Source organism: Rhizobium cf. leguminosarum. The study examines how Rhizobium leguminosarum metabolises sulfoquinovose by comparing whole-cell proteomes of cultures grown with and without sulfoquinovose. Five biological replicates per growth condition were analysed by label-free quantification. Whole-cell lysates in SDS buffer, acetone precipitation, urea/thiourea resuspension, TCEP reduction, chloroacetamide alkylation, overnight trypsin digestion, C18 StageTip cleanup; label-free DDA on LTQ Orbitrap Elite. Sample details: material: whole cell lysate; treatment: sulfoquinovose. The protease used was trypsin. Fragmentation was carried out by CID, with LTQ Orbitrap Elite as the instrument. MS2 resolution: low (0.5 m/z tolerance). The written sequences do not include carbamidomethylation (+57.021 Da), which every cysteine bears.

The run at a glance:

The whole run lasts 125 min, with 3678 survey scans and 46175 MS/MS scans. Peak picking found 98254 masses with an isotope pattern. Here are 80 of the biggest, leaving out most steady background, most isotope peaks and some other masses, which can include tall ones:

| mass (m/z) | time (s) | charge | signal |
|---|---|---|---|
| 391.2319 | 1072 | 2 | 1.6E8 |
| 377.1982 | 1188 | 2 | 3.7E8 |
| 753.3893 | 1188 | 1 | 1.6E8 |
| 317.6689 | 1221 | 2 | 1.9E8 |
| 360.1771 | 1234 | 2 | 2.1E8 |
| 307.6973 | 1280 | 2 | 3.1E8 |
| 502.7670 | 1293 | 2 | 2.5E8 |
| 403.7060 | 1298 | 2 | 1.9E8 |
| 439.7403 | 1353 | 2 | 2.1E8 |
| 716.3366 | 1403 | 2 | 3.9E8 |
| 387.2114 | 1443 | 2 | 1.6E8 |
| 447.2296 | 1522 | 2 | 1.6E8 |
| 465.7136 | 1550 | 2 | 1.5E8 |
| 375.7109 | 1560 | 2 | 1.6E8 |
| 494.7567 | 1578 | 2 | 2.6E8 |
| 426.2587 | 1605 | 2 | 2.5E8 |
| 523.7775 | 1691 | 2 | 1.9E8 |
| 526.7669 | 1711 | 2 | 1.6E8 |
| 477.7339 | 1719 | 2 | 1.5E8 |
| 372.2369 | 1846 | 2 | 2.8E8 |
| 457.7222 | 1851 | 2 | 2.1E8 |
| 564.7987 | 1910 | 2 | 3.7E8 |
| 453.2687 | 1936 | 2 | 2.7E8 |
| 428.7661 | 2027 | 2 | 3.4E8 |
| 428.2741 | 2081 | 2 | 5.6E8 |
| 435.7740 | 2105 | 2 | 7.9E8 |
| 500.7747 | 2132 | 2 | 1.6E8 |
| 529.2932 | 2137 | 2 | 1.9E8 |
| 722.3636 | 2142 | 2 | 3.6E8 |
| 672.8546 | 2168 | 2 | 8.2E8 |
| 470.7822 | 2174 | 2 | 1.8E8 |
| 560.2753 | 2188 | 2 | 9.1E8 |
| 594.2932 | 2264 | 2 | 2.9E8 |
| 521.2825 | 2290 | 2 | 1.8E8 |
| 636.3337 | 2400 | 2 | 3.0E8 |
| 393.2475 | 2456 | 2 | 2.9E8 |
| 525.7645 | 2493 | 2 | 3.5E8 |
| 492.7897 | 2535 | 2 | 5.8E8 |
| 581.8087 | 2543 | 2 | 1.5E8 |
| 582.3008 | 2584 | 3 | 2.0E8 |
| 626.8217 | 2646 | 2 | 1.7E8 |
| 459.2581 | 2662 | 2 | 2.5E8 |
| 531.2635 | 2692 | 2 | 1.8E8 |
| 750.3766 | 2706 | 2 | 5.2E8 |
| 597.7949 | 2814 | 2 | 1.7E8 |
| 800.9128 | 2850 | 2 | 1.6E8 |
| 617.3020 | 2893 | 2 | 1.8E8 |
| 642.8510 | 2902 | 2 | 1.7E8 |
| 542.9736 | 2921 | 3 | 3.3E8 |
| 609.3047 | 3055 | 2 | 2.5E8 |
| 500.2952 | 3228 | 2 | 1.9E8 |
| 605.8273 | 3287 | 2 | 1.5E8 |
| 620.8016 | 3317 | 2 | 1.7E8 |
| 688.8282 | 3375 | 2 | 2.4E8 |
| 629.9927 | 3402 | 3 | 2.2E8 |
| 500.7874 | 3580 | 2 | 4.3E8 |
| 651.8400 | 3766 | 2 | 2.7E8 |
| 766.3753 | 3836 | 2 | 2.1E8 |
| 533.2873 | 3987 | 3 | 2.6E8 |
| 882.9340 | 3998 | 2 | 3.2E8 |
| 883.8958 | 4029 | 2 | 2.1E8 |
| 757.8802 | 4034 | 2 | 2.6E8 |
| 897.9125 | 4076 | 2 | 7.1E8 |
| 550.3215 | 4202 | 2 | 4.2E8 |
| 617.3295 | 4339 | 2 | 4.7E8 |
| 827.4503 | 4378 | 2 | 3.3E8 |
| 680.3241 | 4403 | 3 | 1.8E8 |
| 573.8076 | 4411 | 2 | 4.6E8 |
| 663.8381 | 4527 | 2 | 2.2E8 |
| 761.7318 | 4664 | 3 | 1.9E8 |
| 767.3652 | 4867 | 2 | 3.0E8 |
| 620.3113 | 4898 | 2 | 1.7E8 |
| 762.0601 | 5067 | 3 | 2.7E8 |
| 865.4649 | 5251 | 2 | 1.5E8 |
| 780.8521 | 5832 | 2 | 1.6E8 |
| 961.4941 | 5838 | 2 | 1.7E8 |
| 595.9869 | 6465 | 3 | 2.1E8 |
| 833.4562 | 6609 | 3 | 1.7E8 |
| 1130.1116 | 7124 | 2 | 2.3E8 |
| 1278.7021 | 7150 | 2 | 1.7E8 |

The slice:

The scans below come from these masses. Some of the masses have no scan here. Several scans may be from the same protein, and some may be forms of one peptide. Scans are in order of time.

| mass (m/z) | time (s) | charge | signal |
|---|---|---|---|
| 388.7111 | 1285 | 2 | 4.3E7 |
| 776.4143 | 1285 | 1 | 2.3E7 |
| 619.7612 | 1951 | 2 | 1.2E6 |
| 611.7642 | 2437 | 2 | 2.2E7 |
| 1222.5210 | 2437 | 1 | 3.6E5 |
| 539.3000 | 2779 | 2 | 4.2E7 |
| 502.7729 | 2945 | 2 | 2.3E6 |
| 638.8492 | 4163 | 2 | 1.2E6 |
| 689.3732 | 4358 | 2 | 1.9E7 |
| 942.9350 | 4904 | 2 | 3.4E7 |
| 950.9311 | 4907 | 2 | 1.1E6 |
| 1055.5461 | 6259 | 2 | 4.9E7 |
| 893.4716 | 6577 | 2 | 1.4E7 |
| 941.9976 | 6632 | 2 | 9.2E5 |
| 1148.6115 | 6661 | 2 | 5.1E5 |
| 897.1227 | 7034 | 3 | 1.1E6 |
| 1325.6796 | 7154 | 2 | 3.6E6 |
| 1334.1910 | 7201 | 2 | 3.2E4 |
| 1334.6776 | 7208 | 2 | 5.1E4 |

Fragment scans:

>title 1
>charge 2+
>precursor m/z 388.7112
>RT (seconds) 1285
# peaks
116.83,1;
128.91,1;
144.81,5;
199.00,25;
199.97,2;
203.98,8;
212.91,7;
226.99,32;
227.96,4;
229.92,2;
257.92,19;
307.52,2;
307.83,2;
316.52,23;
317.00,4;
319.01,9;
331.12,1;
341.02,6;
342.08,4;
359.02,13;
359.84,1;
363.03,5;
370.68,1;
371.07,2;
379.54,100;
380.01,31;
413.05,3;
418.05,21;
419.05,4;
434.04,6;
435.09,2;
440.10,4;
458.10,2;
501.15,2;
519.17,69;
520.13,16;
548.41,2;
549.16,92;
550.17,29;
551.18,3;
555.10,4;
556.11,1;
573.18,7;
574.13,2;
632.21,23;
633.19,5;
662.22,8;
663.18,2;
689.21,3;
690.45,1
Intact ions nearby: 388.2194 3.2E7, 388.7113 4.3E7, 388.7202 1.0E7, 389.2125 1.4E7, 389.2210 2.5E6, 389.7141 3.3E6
Call: SGLTVDGK, 99%
Source protein: Sugar ABC transporter substrate-binding protein (HLI17_24965, A0A7Y2W7J9, Rhizobium laguerreae)
Ions assigned: 203.98 = y2 | 319.01 = y3 | 418.05 = y4 | 519.17 = y5 | 632.21 = y6 | 316.52 = y6(2+) | 689.21 = y7 | 144.81 = b2 | 257.92 = b3 | 359.02 = b4 | 458.10 = b5 | 573.18 = b6 | 341.02 = b4-H2O | 440.10 = b5-H2O | 555.10 = b6-H2O | 229.92 = a3 | 379.54 = precursor-H2O(2+) | 359.84 = b4 iso1 | 419.05 = y4 iso1 | 520.13 = y5 iso1 | 556.11 = b6-H2O iso1 | 574.13 = b6 iso1 | 633.19 = y6 iso1

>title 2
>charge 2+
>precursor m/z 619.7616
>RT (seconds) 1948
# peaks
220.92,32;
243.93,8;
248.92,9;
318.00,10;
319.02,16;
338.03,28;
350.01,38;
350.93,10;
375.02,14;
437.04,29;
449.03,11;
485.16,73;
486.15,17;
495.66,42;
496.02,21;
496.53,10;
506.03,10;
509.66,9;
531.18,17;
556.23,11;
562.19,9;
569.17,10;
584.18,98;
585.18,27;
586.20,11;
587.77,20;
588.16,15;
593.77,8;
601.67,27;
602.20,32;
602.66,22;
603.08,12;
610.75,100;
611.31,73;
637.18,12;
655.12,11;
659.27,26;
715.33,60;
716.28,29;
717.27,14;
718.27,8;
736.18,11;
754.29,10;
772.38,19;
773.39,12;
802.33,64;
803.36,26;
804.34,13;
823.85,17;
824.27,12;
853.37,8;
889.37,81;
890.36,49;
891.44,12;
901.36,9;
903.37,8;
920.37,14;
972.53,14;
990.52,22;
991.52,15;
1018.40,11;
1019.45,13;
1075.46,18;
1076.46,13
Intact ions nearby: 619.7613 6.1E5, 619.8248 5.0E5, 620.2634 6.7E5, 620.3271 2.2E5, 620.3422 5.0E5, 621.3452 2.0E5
Call: YGESSMVM(ox)YR, 99%
Source protein: Sugar ABC transporter substrate-binding protein (HLI17_24965, A0A7Y2W7J9, Rhizobium laguerreae)
Ions assigned: 338.03 = y2 | 485.16 = y3 | 584.18 = y4 | 715.33 = y5 | 802.33 = y6 | 889.37 = y7 | 1018.40 = y8 | 509.66 = y8(2+) | 1075.46 = y9 | 220.92 = b2 | 350.01 = b3 | 437.04 = b4 | 655.12 = b6 | 754.29 = b7 | 901.36 = b8 | 506.03 = b5-H2O | 637.18 = b6-H2O | 736.18 = b7-H2O | 610.75 = precursor-H2O(2+) | 350.93 = b3 iso1 | 486.15 = y3 iso1 | 585.18 = y4 iso1 | 716.28 = y5 iso1 | 803.36 = y6 iso1 | 890.36 = y7 iso1 | 1076.46 = y9 iso1

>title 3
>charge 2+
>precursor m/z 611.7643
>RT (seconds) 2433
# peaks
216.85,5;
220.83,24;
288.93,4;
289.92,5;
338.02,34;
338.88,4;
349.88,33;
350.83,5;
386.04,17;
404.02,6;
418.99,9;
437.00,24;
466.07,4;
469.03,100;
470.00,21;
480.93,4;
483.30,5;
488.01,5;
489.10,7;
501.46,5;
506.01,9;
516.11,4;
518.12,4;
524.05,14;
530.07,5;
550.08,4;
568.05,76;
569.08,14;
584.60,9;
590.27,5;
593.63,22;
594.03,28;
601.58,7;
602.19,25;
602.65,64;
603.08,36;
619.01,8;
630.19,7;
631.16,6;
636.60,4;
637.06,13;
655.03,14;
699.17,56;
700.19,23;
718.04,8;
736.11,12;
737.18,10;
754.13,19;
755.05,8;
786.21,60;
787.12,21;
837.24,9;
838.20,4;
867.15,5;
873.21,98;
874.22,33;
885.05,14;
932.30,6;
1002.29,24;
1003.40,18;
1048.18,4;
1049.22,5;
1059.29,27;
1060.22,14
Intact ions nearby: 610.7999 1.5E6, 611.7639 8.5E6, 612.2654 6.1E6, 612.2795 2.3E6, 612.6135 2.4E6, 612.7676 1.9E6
Relative to scan 2, the neutral mass is about 15.99 Da lighter. Shared peaks include scan 2's b2, b3, b4, b6, b7 and y2. Shifted by that mass: that scan's b8 to 885.05, y3 to 469.03, y4 to 568.05, y5 to 699.17, y6 to 786.21.
Call: YGESSMVMYR, 99%
Source protein: Sugar ABC transporter substrate-binding protein (HLI17_24965, A0A7Y2W7J9, Rhizobium laguerreae)
Ions assigned: 338.02 = y2 | 469.03 = y3 | 568.05 = y4 | 699.17 = y5 | 786.21 = y6 | 873.21 = y7 | 1002.29 = y8 | 501.46 = y8(2+) | 1059.29 = y9 | 530.07 = y9(2+) | 220.83 = b2 | 349.88 = b3 | 437.00 = b4 | 524.05 = b5 | 655.03 = b6 | 754.13 = b7 | 885.05 = b8 | 1048.18 = b9 | 550.08 = y4-H2O | 418.99 = b4-H2O | 506.01 = b5-H2O | 637.06 = b6-H2O | 736.11 = b7-H2O | 867.15 = b8-H2O | 602.65 = precursor-H2O(2+) | 350.83 = b3 iso1 | 470.00 = y3 iso1 | 569.08 = y4 iso1 | 700.19 = y5 iso1 | 755.05 = b7 iso1 | 787.12 = y6 iso1 | 874.22 = y7 iso1 | 1003.40 = y8 iso1 | 1060.22 = y9 iso1

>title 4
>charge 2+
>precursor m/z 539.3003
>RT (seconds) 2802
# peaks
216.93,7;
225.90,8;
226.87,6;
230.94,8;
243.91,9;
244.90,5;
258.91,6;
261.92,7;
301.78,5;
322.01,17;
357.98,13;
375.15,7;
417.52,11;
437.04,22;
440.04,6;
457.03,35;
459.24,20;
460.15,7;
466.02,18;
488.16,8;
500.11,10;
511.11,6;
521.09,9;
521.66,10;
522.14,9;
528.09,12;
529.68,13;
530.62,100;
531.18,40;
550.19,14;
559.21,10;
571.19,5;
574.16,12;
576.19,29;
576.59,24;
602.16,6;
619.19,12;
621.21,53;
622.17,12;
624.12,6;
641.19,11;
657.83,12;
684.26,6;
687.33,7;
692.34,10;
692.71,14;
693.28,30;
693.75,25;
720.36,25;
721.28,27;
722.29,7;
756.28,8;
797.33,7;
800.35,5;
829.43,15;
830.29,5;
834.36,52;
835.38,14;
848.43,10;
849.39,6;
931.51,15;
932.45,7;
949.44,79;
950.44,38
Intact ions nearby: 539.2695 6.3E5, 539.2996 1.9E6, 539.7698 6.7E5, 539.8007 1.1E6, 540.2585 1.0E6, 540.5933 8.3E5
Call: KDLFDAAGLK, 99%
Source protein: Sugar ABC transporter substrate-binding protein (HLI17_24965, A0A7Y2W7J9, Rhizobium laguerreae)
Ions assigned: 459.24 = y5 | 574.16 = y6 | 721.28 = y7 | 834.36 = y8 | 949.44 = y9 | 243.91 = b2 | 619.19 = b5 | 931.51 = b9 | 602.16 = b5-NH3 | 800.35 = b8-H2O | 530.62 = precursor-H2O(2+) | 531.18 = precursor-NH3(2+) | 460.15 = y5 iso1 | 722.29 = y7 iso1 | 835.38 = y8 iso1 | 950.44 = y9 iso1

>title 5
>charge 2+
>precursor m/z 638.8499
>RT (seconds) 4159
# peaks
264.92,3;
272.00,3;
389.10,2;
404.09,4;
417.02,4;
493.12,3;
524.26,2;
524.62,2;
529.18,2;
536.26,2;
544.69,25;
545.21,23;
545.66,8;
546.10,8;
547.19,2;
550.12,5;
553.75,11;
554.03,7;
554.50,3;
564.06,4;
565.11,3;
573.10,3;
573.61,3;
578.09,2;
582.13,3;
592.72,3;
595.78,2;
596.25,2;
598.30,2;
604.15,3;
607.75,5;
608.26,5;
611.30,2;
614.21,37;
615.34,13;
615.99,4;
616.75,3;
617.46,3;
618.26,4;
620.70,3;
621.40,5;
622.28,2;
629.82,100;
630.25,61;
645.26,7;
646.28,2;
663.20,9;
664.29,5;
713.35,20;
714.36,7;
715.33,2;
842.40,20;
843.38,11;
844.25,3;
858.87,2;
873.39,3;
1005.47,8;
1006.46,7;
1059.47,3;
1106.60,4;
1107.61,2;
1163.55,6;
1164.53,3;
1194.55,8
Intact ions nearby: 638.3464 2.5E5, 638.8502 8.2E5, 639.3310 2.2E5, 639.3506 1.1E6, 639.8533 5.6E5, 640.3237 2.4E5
Call: IGTYEVPIWAK, 99%
Source protein: Sugar ABC transporter substrate-binding protein (HLI17_24965, A0A7Y2W7J9, Rhizobium laguerreae)
Ions assigned: 404.09 = y3 | 614.21 = y5 | 713.35 = y6 | 842.40 = y7 | 1005.47 = y8 | 1106.60 = y9 | 553.75 = y9(2+) | 1163.55 = y10 | 272.00 = b3 | 663.20 = b6 | 873.39 = b8 | 1059.47 = b9 | 596.25 = y5-H2O | 544.69 = y9-H2O(2+) | 645.26 = b6-H2O | 629.82 = precursor-H2O(2+) | 615.34 = y5 iso1 | 646.28 = b6-H2O iso1 | 714.36 = y6 iso1 | 843.38 = y7 iso1 | 1107.61 = y9 iso1 | 1164.53 = y10 iso1

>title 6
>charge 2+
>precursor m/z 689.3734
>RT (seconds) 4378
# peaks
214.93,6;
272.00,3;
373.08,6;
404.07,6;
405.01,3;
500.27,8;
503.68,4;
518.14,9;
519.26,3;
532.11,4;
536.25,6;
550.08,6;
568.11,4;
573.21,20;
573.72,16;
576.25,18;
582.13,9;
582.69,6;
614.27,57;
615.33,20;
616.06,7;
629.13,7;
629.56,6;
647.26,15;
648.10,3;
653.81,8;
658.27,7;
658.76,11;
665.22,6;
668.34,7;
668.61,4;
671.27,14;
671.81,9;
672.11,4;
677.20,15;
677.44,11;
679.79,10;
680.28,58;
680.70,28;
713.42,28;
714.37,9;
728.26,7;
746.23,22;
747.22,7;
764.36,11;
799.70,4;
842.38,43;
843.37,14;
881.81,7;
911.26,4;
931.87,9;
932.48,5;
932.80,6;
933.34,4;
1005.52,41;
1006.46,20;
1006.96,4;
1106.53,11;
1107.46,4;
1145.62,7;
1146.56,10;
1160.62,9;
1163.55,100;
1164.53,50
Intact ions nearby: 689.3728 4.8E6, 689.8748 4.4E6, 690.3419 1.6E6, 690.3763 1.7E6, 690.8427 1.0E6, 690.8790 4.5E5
Compared with scan 5, the neutral mass is about 101.05 Da heavier. The peaks in common include scan 5's y3, y5, y6, y7, y8, y9 and y10. Shifted by that mass: that scan's b3 to 373.08 (b4 here), b6 to 764.36 (b7 here), b9 to 1160.62 (b10 here).
Call: TIGTYEVPIWAK, 99%
Source protein: Sugar ABC transporter substrate-binding protein (HLI17_24965, A0A7Y2W7J9, Rhizobium laguerreae)
Ions assigned: 404.07 = y3 | 614.27 = y5 | 713.42 = y6 | 842.38 = y7 | 1005.52 = y8 | 1106.53 = y9 | 1163.55 = y10 | 272.00 = b3 | 373.08 = b4 | 536.25 = b5 | 665.22 = b6 | 764.36 = b7 | 1160.62 = b10 | 500.27 = y4-NH3 | 1145.62 = y10-H2O | 1146.56 = y10-NH3 | 573.21 = y10-H2O(2+) | 518.14 = b5-H2O | 647.26 = b6-H2O | 746.23 = b7-H2O | 680.28 = precursor-H2O(2+) | 519.26 = b5-H2O iso1 | 615.33 = y5 iso1 | 648.10 = b6-H2O iso1 | 714.37 = y6 iso1 | 747.22 = b7-H2O iso1 | 1006.46 = y8 iso1 | 1107.46 = y9 iso1 | 1164.53 = y10 iso1

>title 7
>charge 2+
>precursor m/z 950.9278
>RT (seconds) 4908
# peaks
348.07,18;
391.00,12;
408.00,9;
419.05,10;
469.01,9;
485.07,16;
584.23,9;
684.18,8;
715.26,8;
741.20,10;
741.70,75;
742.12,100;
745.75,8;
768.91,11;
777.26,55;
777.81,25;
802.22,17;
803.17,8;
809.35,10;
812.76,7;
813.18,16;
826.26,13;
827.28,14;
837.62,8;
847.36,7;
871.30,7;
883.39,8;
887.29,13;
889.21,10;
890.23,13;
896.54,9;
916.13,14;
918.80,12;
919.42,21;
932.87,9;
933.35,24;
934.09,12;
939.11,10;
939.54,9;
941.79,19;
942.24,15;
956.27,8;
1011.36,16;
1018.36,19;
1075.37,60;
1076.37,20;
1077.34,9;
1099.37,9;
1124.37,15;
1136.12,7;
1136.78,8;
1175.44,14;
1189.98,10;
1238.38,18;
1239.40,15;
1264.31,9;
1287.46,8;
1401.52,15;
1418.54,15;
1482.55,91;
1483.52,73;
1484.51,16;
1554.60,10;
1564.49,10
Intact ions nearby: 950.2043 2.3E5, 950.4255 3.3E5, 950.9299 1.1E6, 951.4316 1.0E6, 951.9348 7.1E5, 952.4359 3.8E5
Relative to scan 2, this peptide measures about 662.33 Da heavier. Shared peaks include scan 2's y3, y4, y5, y6, y7, y8 and y9. Shifted by that mass: that scan's b2 to 883.39 (b8 here), b4 to 1099.37 (b10 here).
Call: LYAAPFYGESSMVM(ox)YR, 80%; else LYAAPFYGESSM(ox)VMYR, 10%
Localization is not certain.
Source protein: Sugar ABC transporter substrate-binding protein (HLI17_24965, A0A7Y2W7J9, Rhizobium laguerreae)
Ions assigned under the best match: 485.07 = y3 | 584.23 = y4 | 715.26 = y5 | 802.22 = y6 | 889.21 = y7 | 1018.36 = y8 | 1075.37 = y9 | 1238.38 = y10 | 1482.55 = y12 | 742.12 = y12(2+) | 777.26 = y13(2+) | 812.76 = y14(2+) | 348.07 = b3 | 419.05 = b4 | 826.26 = b7 | 883.39 = b8 | 1099.37 = b10 | 871.30 = y7-H2O | 684.18 = y11-H2O(2+) | 941.79 = precursor-H2O(2+) | 803.17 = y6 iso1 | 1076.37 = y9 iso1 | 1239.40 = y10 iso1 | 1483.52 = y12 iso1

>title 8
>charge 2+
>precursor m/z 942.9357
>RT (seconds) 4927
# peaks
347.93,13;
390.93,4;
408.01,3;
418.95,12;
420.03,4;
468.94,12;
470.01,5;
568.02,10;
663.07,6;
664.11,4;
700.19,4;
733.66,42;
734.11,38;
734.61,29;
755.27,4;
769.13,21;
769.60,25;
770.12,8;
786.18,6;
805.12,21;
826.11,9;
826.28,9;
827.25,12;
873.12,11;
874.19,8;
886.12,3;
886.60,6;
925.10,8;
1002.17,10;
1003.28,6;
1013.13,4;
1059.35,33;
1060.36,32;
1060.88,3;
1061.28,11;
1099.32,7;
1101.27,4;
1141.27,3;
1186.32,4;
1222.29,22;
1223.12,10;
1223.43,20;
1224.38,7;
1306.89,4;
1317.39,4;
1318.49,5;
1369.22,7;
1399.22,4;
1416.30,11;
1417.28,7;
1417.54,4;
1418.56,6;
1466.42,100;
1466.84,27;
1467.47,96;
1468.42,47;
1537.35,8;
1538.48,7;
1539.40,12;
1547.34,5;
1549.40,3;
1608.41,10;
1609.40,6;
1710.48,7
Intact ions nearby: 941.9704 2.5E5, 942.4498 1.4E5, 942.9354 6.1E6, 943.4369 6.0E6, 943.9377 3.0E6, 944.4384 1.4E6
Against scan 3, the neutral mass is about 662.34 Da heavier. Shared peaks include that scan's y3, y4, y6, y7, y8 and y9. Moved by the same mass: that scan's b4 to 1099.32 (b10 here), b5 to 1186.32 (b11 here), b6 to 1317.39 (b12 here), b7 to 1416.30 (b13 here), b8 to 1547.34 (b14 here).
Call: LYAAPFYGESSMVMYR, 99%
Source protein: Sugar ABC transporter substrate-binding protein (HLI17_24965, A0A7Y2W7J9, Rhizobium laguerreae)
Ions assigned: 468.94 = y3 | 568.02 = y4 | 786.18 = y6 | 873.12 = y7 | 1002.17 = y8 | 1059.35 = y9 | 1222.29 = y10 | 1369.22 = y11 | 1466.42 = y12 | 733.66 = y12(2+) | 1537.35 = y13 | 769.60 = y13(2+) | 1608.41 = y14 | 805.12 = y14(2+) | 886.12 = y15(2+) | 347.93 = b3 | 418.95 = b4 | 663.07 = b6 | 826.11 = b7 | 1099.32 = b10 | 1186.32 = b11 | 1317.39 = b12 | 1416.30 = b13 | 1547.34 = b14 | 1710.48 = b15 | 390.93 = a4 | 420.03 = b4 iso1 | 470.01 = y3 iso1 | 1003.28 = y8 iso1 | 1223.12 = y10 iso1 | 1417.28 = b13 iso1 | 1538.48 = y13 iso1 | 1609.40 = y14 iso1

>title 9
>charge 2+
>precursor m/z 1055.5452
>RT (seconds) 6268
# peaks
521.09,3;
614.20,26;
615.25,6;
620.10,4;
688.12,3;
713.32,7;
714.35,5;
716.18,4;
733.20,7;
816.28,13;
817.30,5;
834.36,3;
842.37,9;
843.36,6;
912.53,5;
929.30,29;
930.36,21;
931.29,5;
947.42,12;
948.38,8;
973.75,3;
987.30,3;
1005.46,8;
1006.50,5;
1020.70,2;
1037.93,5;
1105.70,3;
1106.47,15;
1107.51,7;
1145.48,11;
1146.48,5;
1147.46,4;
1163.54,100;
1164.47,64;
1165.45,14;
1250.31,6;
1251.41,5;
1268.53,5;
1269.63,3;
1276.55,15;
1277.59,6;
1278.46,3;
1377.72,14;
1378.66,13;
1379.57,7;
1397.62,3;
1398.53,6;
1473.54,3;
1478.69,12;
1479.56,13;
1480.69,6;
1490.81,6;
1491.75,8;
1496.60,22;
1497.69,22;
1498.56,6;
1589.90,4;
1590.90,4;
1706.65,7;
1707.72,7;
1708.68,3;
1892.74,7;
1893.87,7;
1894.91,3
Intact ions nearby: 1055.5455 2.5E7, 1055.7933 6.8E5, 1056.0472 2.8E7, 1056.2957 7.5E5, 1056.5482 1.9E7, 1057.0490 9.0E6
Compared with scan 6, this peptide measures about 732.34 Da heavier. Shared peaks include scan 6's y5, y6, y7, y8, y9 and y10. Moved by the same mass: that scan's b5 to 1268.53 (b12 here), b6 to 1397.62 (b13 here), b7 to 1496.60 (b14 here), b10 to 1892.74 (b17 here).
Call: GGQYDVLTIGTYEVPIWAK, 99%
Source protein: Sugar ABC transporter substrate-binding protein (HLI17_24965, A0A7Y2W7J9, Rhizobium laguerreae)
Ions assigned: 614.20 = y5 | 713.32 = y6 | 842.37 = y7 | 1005.46 = y8 | 1106.47 = y9 | 1163.54 = y10 | 1276.55 = y11 | 1377.72 = y12 | 1490.81 = y13 | 1589.90 = y14 | 521.09 = b5 | 620.10 = b6 | 733.20 = b7 | 834.36 = b8 | 947.42 = b9 | 1268.53 = b12 | 1397.62 = b13 | 1496.60 = b14 | 1706.65 = b16 | 1892.74 = b17 | 1145.48 = y10-H2O | 716.18 = b7-NH3 | 816.28 = b8-H2O | 929.30 = b9-H2O | 1478.69 = b14-H2O | 1479.56 = b14-NH3 | 615.25 = y5 iso1 | 843.36 = y7 iso1 | 948.38 = b9 iso1 | 1006.50 = y8 iso1 | 1107.51 = y9 iso1 | 1164.47 = y10 iso1 | 1269.63 = b12 iso1 | 1277.59 = y11 iso1 | 1378.66 = y12 iso1 | 1480.69 = b14-NH3 iso1 | 1497.69 = b14 iso1 | 1590.90 = y14 iso1 | 1707.72 = b16 iso1 | 1893.87 = b17 iso1

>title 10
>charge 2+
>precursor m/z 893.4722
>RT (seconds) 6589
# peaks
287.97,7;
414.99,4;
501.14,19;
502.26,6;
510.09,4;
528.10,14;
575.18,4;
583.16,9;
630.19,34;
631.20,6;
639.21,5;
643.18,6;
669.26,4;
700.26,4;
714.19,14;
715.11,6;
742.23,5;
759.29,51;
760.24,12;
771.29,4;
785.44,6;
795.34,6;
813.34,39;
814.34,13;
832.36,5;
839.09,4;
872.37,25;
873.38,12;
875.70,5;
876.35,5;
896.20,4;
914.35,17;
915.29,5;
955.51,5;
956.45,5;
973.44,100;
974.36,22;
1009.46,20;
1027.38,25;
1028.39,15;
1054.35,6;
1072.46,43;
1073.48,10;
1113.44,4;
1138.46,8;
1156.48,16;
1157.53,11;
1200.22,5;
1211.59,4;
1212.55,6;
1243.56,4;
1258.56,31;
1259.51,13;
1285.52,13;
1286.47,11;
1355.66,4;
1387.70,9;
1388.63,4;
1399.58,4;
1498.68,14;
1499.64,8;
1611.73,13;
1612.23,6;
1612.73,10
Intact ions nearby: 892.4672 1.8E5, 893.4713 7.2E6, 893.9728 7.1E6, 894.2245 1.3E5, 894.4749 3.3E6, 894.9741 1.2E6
Call: GIDLEWVTLEENVLR, 99%
Source protein: Sugar ABC transporter substrate-binding protein (HLI17_24965, A0A7Y2W7J9, Rhizobium laguerreae)
Ions assigned: 287.97 = y2 | 501.14 = y4 | 630.19 = y5 | 759.29 = y6 | 872.37 = y7 | 973.44 = y8 | 1072.46 = y9 | 1258.56 = y10 | 1387.70 = y11 | 528.10 = b5 | 714.19 = b6 | 813.34 = b7 | 914.35 = b8 | 1027.38 = b9 | 1156.48 = b10 | 1285.52 = b11 | 1399.58 = b12 | 1498.68 = b13 | 1611.73 = b14 | 742.23 = y6-NH3 | 955.51 = y8-H2O | 510.09 = b5-H2O | 795.34 = b7-H2O | 896.20 = b8-H2O | 1009.46 = b9-H2O | 1138.46 = b10-H2O | 502.26 = y4 iso1 | 631.20 = y5 iso1 | 715.11 = b6 iso1 | 760.24 = y6 iso1 | 814.34 = b7 iso1 | 873.38 = y7 iso1 | 915.29 = b8 iso1 | 974.36 = y8 iso1 | 1028.39 = b9 iso1 | 1073.48 = y9 iso1 | 1157.53 = b10 iso1 | 1259.51 = y10 iso1 | 1286.47 = b11 iso1 | 1388.63 = y11 iso1 | 1499.64 = b13 iso1

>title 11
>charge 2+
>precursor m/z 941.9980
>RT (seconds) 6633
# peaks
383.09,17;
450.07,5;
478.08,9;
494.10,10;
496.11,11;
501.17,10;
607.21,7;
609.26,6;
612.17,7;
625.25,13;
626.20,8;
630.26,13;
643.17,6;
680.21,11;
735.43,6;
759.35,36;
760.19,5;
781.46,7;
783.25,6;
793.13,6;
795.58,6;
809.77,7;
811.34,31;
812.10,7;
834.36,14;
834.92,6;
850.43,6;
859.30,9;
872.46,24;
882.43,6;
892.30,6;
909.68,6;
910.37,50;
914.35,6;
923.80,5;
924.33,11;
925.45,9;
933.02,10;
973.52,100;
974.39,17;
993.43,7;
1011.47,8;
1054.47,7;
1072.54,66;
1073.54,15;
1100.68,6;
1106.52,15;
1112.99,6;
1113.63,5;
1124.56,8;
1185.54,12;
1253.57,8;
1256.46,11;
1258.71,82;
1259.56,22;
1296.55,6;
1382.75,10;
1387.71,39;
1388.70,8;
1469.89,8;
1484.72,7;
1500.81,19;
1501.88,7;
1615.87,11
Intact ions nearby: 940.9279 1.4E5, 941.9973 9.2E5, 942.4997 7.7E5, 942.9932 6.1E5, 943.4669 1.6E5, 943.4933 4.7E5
Relative to scan 10, this peptide measures about 97.05 Da heavier. The peaks in common include that scan's y4, y5, y6, y7, y8, y9, y10 and y11. Moved by the same mass: that scan's b5 to 625.25 (b6 here), b6 to 811.34 (b7 here), b7 to 910.37 (b8 here), b8 to 1011.47 (b9 here), b9 to 1124.56 (b10 here).
Call: PGIDLEWVTLEENVLR, 99%
Source protein: Sugar ABC transporter substrate-binding protein (HLI17_24965, A0A7Y2W7J9, Rhizobium laguerreae)
Ions assigned: 501.17 = y4 | 630.26 = y5 | 759.35 = y6 | 872.46 = y7 | 973.52 = y8 | 1072.54 = y9 | 1258.71 = y10 | 1387.71 = y11 | 1500.81 = y12 | 1615.87 = y13 | 383.09 = b4 | 496.11 = b5 | 625.25 = b6 | 811.34 = b7 | 910.37 = b8 | 1011.47 = b9 | 1124.56 = b10 | 1253.57 = b11 | 1382.75 = b12 | 1054.47 = y9-H2O | 607.21 = b6-H2O | 892.30 = b8-H2O | 993.43 = b9-H2O | 1106.52 = b10-H2O | 882.43 = a8 | 478.08 = b5-H2O or y8-H2O(2+) | 933.02 = precursor-H2O(2+) | 760.19 = y6 iso1 | 974.39 = y8 iso1 | 1073.54 = y9 iso1 | 1259.56 = y10 iso1 | 1388.70 = y11 iso1 | 1501.88 = y12 iso1

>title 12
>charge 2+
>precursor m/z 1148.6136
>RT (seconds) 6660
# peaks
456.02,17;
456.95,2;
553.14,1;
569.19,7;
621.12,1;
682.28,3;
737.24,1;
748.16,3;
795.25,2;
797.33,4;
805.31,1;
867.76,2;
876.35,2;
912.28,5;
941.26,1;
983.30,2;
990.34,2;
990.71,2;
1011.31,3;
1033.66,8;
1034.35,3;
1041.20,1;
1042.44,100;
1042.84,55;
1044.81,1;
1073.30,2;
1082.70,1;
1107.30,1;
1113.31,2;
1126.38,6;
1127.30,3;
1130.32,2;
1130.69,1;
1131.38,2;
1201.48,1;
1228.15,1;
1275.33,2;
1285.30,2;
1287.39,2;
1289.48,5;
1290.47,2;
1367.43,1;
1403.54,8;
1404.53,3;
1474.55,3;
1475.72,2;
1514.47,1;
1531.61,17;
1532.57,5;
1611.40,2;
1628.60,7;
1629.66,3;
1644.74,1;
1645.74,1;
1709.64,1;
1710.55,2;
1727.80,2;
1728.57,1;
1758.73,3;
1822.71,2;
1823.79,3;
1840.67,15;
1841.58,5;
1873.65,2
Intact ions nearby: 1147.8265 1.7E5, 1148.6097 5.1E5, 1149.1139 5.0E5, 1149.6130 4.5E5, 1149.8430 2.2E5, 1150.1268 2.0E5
Call: LVPLDNLGANYDVDDLLPAIR, 99%
Source protein: Sugar ABC transporter substrate-binding protein (HLI17_24965, A0A7Y2W7J9, Rhizobium laguerreae)
Ions assigned: 456.02 = y4 | 569.19 = y5 | 682.28 = y6 | 797.33 = y7 | 912.28 = y8 | 1011.31 = y9 | 1126.38 = y10 | 1289.48 = y11 | 1403.54 = y12 | 1474.55 = y13 | 1531.61 = y14 | 1758.73 = y16 | 1042.44 = y19(2+) | 1727.80 = b16 | 1840.67 = b17 | 1033.66 = y19-H2O(2+) | 748.16 = b7-NH3 | 805.31 = b8-NH3 | 876.35 = b9-NH3 | 1822.71 = b17-H2O | 1823.79 = b17-NH3 | 456.95 = y4 iso1 | 1127.30 = y10 iso1 | 1290.47 = y11 iso1 | 1404.53 = y12 iso1 | 1475.72 = y13 iso1 | 1532.57 = y14 iso1 | 1841.58 = b17 iso1

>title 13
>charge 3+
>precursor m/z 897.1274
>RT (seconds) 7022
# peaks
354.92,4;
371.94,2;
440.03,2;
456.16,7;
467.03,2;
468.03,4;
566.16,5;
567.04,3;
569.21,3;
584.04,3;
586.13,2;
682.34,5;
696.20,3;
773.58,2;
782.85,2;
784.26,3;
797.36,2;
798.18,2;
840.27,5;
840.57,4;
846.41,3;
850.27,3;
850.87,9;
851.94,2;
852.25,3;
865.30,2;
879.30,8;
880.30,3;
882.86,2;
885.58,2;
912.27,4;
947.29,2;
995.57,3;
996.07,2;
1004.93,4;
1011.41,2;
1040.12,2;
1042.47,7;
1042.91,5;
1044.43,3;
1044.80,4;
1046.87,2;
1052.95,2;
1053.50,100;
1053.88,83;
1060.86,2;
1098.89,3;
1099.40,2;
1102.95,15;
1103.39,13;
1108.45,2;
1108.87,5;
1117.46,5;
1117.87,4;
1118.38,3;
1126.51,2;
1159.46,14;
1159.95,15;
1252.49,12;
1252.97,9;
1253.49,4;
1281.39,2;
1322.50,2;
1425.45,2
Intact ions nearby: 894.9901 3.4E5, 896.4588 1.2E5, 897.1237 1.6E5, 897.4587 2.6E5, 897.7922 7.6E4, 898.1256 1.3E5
Against scan 12, the neutral mass is about 393.15 Da heavier. Recurring here: scan 12's y4, y5, y6, y7, y8, y9 and y10.
Call: QGWLVPLDNLGANYDVDDLLPAIR with a sodium ion in place of a proton (+21.982 Da); the site is not settled, 90%
Source protein: Sugar ABC transporter substrate-binding protein (HLI17_24965, A0A7Y2W7J9, Rhizobium laguerreae)
Ions assigned: 456.16 = y4 | 569.21 = y5 | 682.34 = y6 | 797.36 = y7 | 912.27 = y8 | 1011.41 = y9 | 1126.51 = y10 | 1053.50 = y19(2+) | 1102.95 = y20(2+) | 1159.95 = y21(2+) | 1252.49 = y22(2+) | 371.94 = b3 | 1060.86 = b19(2+) | 1117.46 = b20(2+) | 566.16 = b5-H2O

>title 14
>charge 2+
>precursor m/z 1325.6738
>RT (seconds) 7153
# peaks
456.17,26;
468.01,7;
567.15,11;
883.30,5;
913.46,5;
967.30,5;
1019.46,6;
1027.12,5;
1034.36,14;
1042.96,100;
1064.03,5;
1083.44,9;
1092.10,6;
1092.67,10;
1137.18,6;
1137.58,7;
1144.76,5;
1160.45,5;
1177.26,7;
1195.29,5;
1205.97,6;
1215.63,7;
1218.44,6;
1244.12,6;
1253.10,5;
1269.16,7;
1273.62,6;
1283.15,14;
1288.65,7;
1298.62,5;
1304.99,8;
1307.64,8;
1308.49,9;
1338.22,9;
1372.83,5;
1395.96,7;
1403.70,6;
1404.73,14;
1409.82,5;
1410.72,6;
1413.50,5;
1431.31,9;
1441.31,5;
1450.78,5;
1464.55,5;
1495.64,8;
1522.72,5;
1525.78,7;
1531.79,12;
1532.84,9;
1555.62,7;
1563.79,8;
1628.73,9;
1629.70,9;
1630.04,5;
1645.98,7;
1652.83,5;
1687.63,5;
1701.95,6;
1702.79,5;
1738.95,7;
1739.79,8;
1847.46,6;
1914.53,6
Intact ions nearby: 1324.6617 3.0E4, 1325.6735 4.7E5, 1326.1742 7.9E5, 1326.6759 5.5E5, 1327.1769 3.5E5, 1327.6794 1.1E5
Relative to scan 12, this peptide measures about 354.12 Da heavier. Shared peaks include that scan's y4, y12 and y14.
Call: (pyro)-QGWLVPLDNLGANYDVDDLLPAIR, 90%
Source protein: Sugar ABC transporter substrate-binding protein (HLI17_24965, A0A7Y2W7J9, Rhizobium laguerreae)
Ions assigned: 456.17 = y4 | 1403.70 = y12 | 1531.79 = y14 | 1042.96 = y19(2+) | 1092.10 = y20(2+) | 468.01 = b4 | 567.15 = b5 | 1738.95 = b16 | 1083.44 = y20-H2O(2+) or y20-NH3(2+) | 1532.84 = y14 iso1 | 1739.79 = b16 iso1

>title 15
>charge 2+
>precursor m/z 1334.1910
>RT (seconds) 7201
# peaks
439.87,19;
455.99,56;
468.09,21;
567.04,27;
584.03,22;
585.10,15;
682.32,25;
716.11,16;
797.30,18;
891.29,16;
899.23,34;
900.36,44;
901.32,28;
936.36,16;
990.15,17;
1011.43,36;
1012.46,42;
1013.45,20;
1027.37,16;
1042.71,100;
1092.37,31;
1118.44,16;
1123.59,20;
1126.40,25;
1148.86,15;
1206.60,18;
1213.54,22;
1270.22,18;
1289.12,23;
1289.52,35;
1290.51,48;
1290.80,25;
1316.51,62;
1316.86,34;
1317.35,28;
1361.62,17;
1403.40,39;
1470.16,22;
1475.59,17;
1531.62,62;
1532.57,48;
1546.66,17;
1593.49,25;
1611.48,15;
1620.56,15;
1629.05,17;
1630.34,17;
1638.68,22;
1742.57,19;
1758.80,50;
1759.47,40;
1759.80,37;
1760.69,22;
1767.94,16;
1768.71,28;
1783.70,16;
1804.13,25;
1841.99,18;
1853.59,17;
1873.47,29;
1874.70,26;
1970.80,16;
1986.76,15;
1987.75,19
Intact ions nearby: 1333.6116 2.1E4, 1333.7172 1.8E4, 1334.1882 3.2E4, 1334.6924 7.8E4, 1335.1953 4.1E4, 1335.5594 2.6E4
Relative to scan 14, the neutral mass is about 17.03 Da heavier. Recurring here: scan 14's y4, y12, y14, y19(2+) and y20(2+).
Call: QGWLVPLDNLGANYDVDDLLPAIR, 99%
Source protein: Sugar ABC transporter substrate-binding protein (HLI17_24965, A0A7Y2W7J9, Rhizobium laguerreae)
Ions assigned: 455.99 = y4 | 682.32 = y6 | 797.30 = y7 | 1011.43 = y9 | 1126.40 = y10 | 1289.52 = y11 | 1403.40 = y12 | 1531.62 = y14 | 1758.80 = y16 | 1986.76 = y18 | 1042.71 = y19(2+) | 1092.37 = y20(2+) | 1270.22 = y23(2+) | 468.09 = b4-NH3 | 567.04 = b5-NH3 | 891.29 = b8-H2O | 1118.44 = b10-H2O | 1361.62 = b13-NH3 | 1638.68 = b15-H2O | 1532.57 = y14 iso1 | 1987.75 = y18 iso1

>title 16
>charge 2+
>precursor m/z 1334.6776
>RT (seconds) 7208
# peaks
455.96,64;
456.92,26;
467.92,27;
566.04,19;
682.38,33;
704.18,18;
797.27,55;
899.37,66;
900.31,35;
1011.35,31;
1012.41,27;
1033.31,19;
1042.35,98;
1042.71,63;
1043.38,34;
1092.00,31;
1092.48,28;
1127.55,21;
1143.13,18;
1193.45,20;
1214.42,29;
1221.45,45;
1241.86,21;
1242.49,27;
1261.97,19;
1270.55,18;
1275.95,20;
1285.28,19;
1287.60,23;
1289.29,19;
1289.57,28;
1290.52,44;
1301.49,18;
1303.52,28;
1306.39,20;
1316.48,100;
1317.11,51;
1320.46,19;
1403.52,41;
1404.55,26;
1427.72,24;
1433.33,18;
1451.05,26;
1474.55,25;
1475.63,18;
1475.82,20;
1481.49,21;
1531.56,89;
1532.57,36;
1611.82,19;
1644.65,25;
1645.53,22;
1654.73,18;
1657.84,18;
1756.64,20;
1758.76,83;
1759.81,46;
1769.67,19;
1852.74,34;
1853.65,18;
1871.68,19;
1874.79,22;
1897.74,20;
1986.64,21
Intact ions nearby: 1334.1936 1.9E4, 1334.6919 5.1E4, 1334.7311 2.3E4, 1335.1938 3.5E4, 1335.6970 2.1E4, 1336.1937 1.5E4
Relative to scan 15, the neutral mass is about 0.97 Da heavier. Recurring here: scan 15's y4, y6, y7, y9, y11, y19(2+), y20(2+) and y23(2+).
Call: QGWLVPLDNLGAN(deam)YDVDDLLPAIR, 55%; else QGWLVPLDN(deam)LGANYDVDDLLPAIR, 25%; else other, 20%
Localization is not certain.
Source protein: Sugar ABC transporter substrate-binding protein (HLI17_24965, A0A7Y2W7J9, Rhizobium laguerreae), if the peptide is right
Ions assigned under the best match: 455.96 = y4 | 682.38 = y6 | 797.27 = y7 | 1011.35 = y9 | 1289.57 = y11 | 1475.82 = y13 | 1532.57 = y14 | 1874.79 = y17 | 1042.71 = y19(2+) | 1092.48 = y20(2+) | 1241.86 = y22(2+) | 1270.55 = y23(2+) | 1193.45 = b11 | 1657.84 = b15 | 1756.64 = b16 | 1871.68 = b17 | 1986.64 = b18 | 467.92 = b4-NH3 | 566.04 = b5-H2O | 456.92 = y4 iso1

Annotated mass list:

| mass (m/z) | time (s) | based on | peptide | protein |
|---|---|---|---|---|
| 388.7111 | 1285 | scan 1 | SGLTVDGK | Sugar ABC transporter substrate-binding protein (A0A7Y2W7J9) |
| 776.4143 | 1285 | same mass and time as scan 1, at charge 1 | SGLTVDGK | Sugar ABC transporter substrate-binding protein (A0A7Y2W7J9) |
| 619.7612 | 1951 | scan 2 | YGESSMVM(ox)YR | Sugar ABC transporter substrate-binding protein (A0A7Y2W7J9) |
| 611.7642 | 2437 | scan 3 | YGESSMVMYR | Sugar ABC transporter substrate-binding protein (A0A7Y2W7J9) |
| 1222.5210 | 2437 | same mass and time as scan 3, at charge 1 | YGESSMVMYR | Sugar ABC transporter substrate-binding protein (A0A7Y2W7J9) |
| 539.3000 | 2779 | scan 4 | KDLFDAAGLK | Sugar ABC transporter substrate-binding protein (A0A7Y2W7J9) |
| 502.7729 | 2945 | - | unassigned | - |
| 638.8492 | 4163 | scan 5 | IGTYEVPIWAK | Sugar ABC transporter substrate-binding protein (A0A7Y2W7J9) |
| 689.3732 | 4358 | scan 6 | TIGTYEVPIWAK | Sugar ABC transporter substrate-binding protein (A0A7Y2W7J9) |
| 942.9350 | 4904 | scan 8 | LYAAPFYGESSMVMYR | Sugar ABC transporter substrate-binding protein (A0A7Y2W7J9) |
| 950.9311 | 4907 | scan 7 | LYAAPFYGESSMVM(ox)YR (site uncertain) | Sugar ABC transporter substrate-binding protein (A0A7Y2W7J9) |
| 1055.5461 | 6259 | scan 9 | GGQYDVLTIGTYEVPIWAK | Sugar ABC transporter substrate-binding protein (A0A7Y2W7J9) |
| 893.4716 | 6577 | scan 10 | GIDLEWVTLEENVLR | Sugar ABC transporter substrate-binding protein (A0A7Y2W7J9) |
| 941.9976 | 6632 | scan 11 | PGIDLEWVTLEENVLR | Sugar ABC transporter substrate-binding protein (A0A7Y2W7J9) |
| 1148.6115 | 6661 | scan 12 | LVPLDNLGANYDVDDLLPAIR | Sugar ABC transporter substrate-binding protein (A0A7Y2W7J9) |
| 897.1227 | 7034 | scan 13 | QGWLVPLDNLGANYDVDDLLPAIR + a sodium ion in place of a proton (+21.982 Da) (site open) | Sugar ABC transporter substrate-binding protein (A0A7Y2W7J9) |
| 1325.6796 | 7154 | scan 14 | (pyro)-QGWLVPLDNLGANYDVDDLLPAIR | Sugar ABC transporter substrate-binding protein (A0A7Y2W7J9) |
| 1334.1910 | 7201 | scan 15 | QGWLVPLDNLGANYDVDDLLPAIR | Sugar ABC transporter substrate-binding protein (A0A7Y2W7J9) |
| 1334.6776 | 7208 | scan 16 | QGWLVPLDNLGAN(deam)YDVDDLLPAIR (uncertain) | Sugar ABC transporter substrate-binding protein (A0A7Y2W7J9), if the peptide is right |

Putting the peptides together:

- Scans 1, 2, 3, 4, 5, 6, 7, 8, 9, 10, 11, 12, 13, 14 and 15: 11 peptides of Sugar ABC transporter substrate-binding protein (HLI17_24965, A0A7Y2W7J9, Rhizobium laguerreae). These scans cover residues 50-65 and 76-152 of its 436 residues. Scan 16 may belong here too.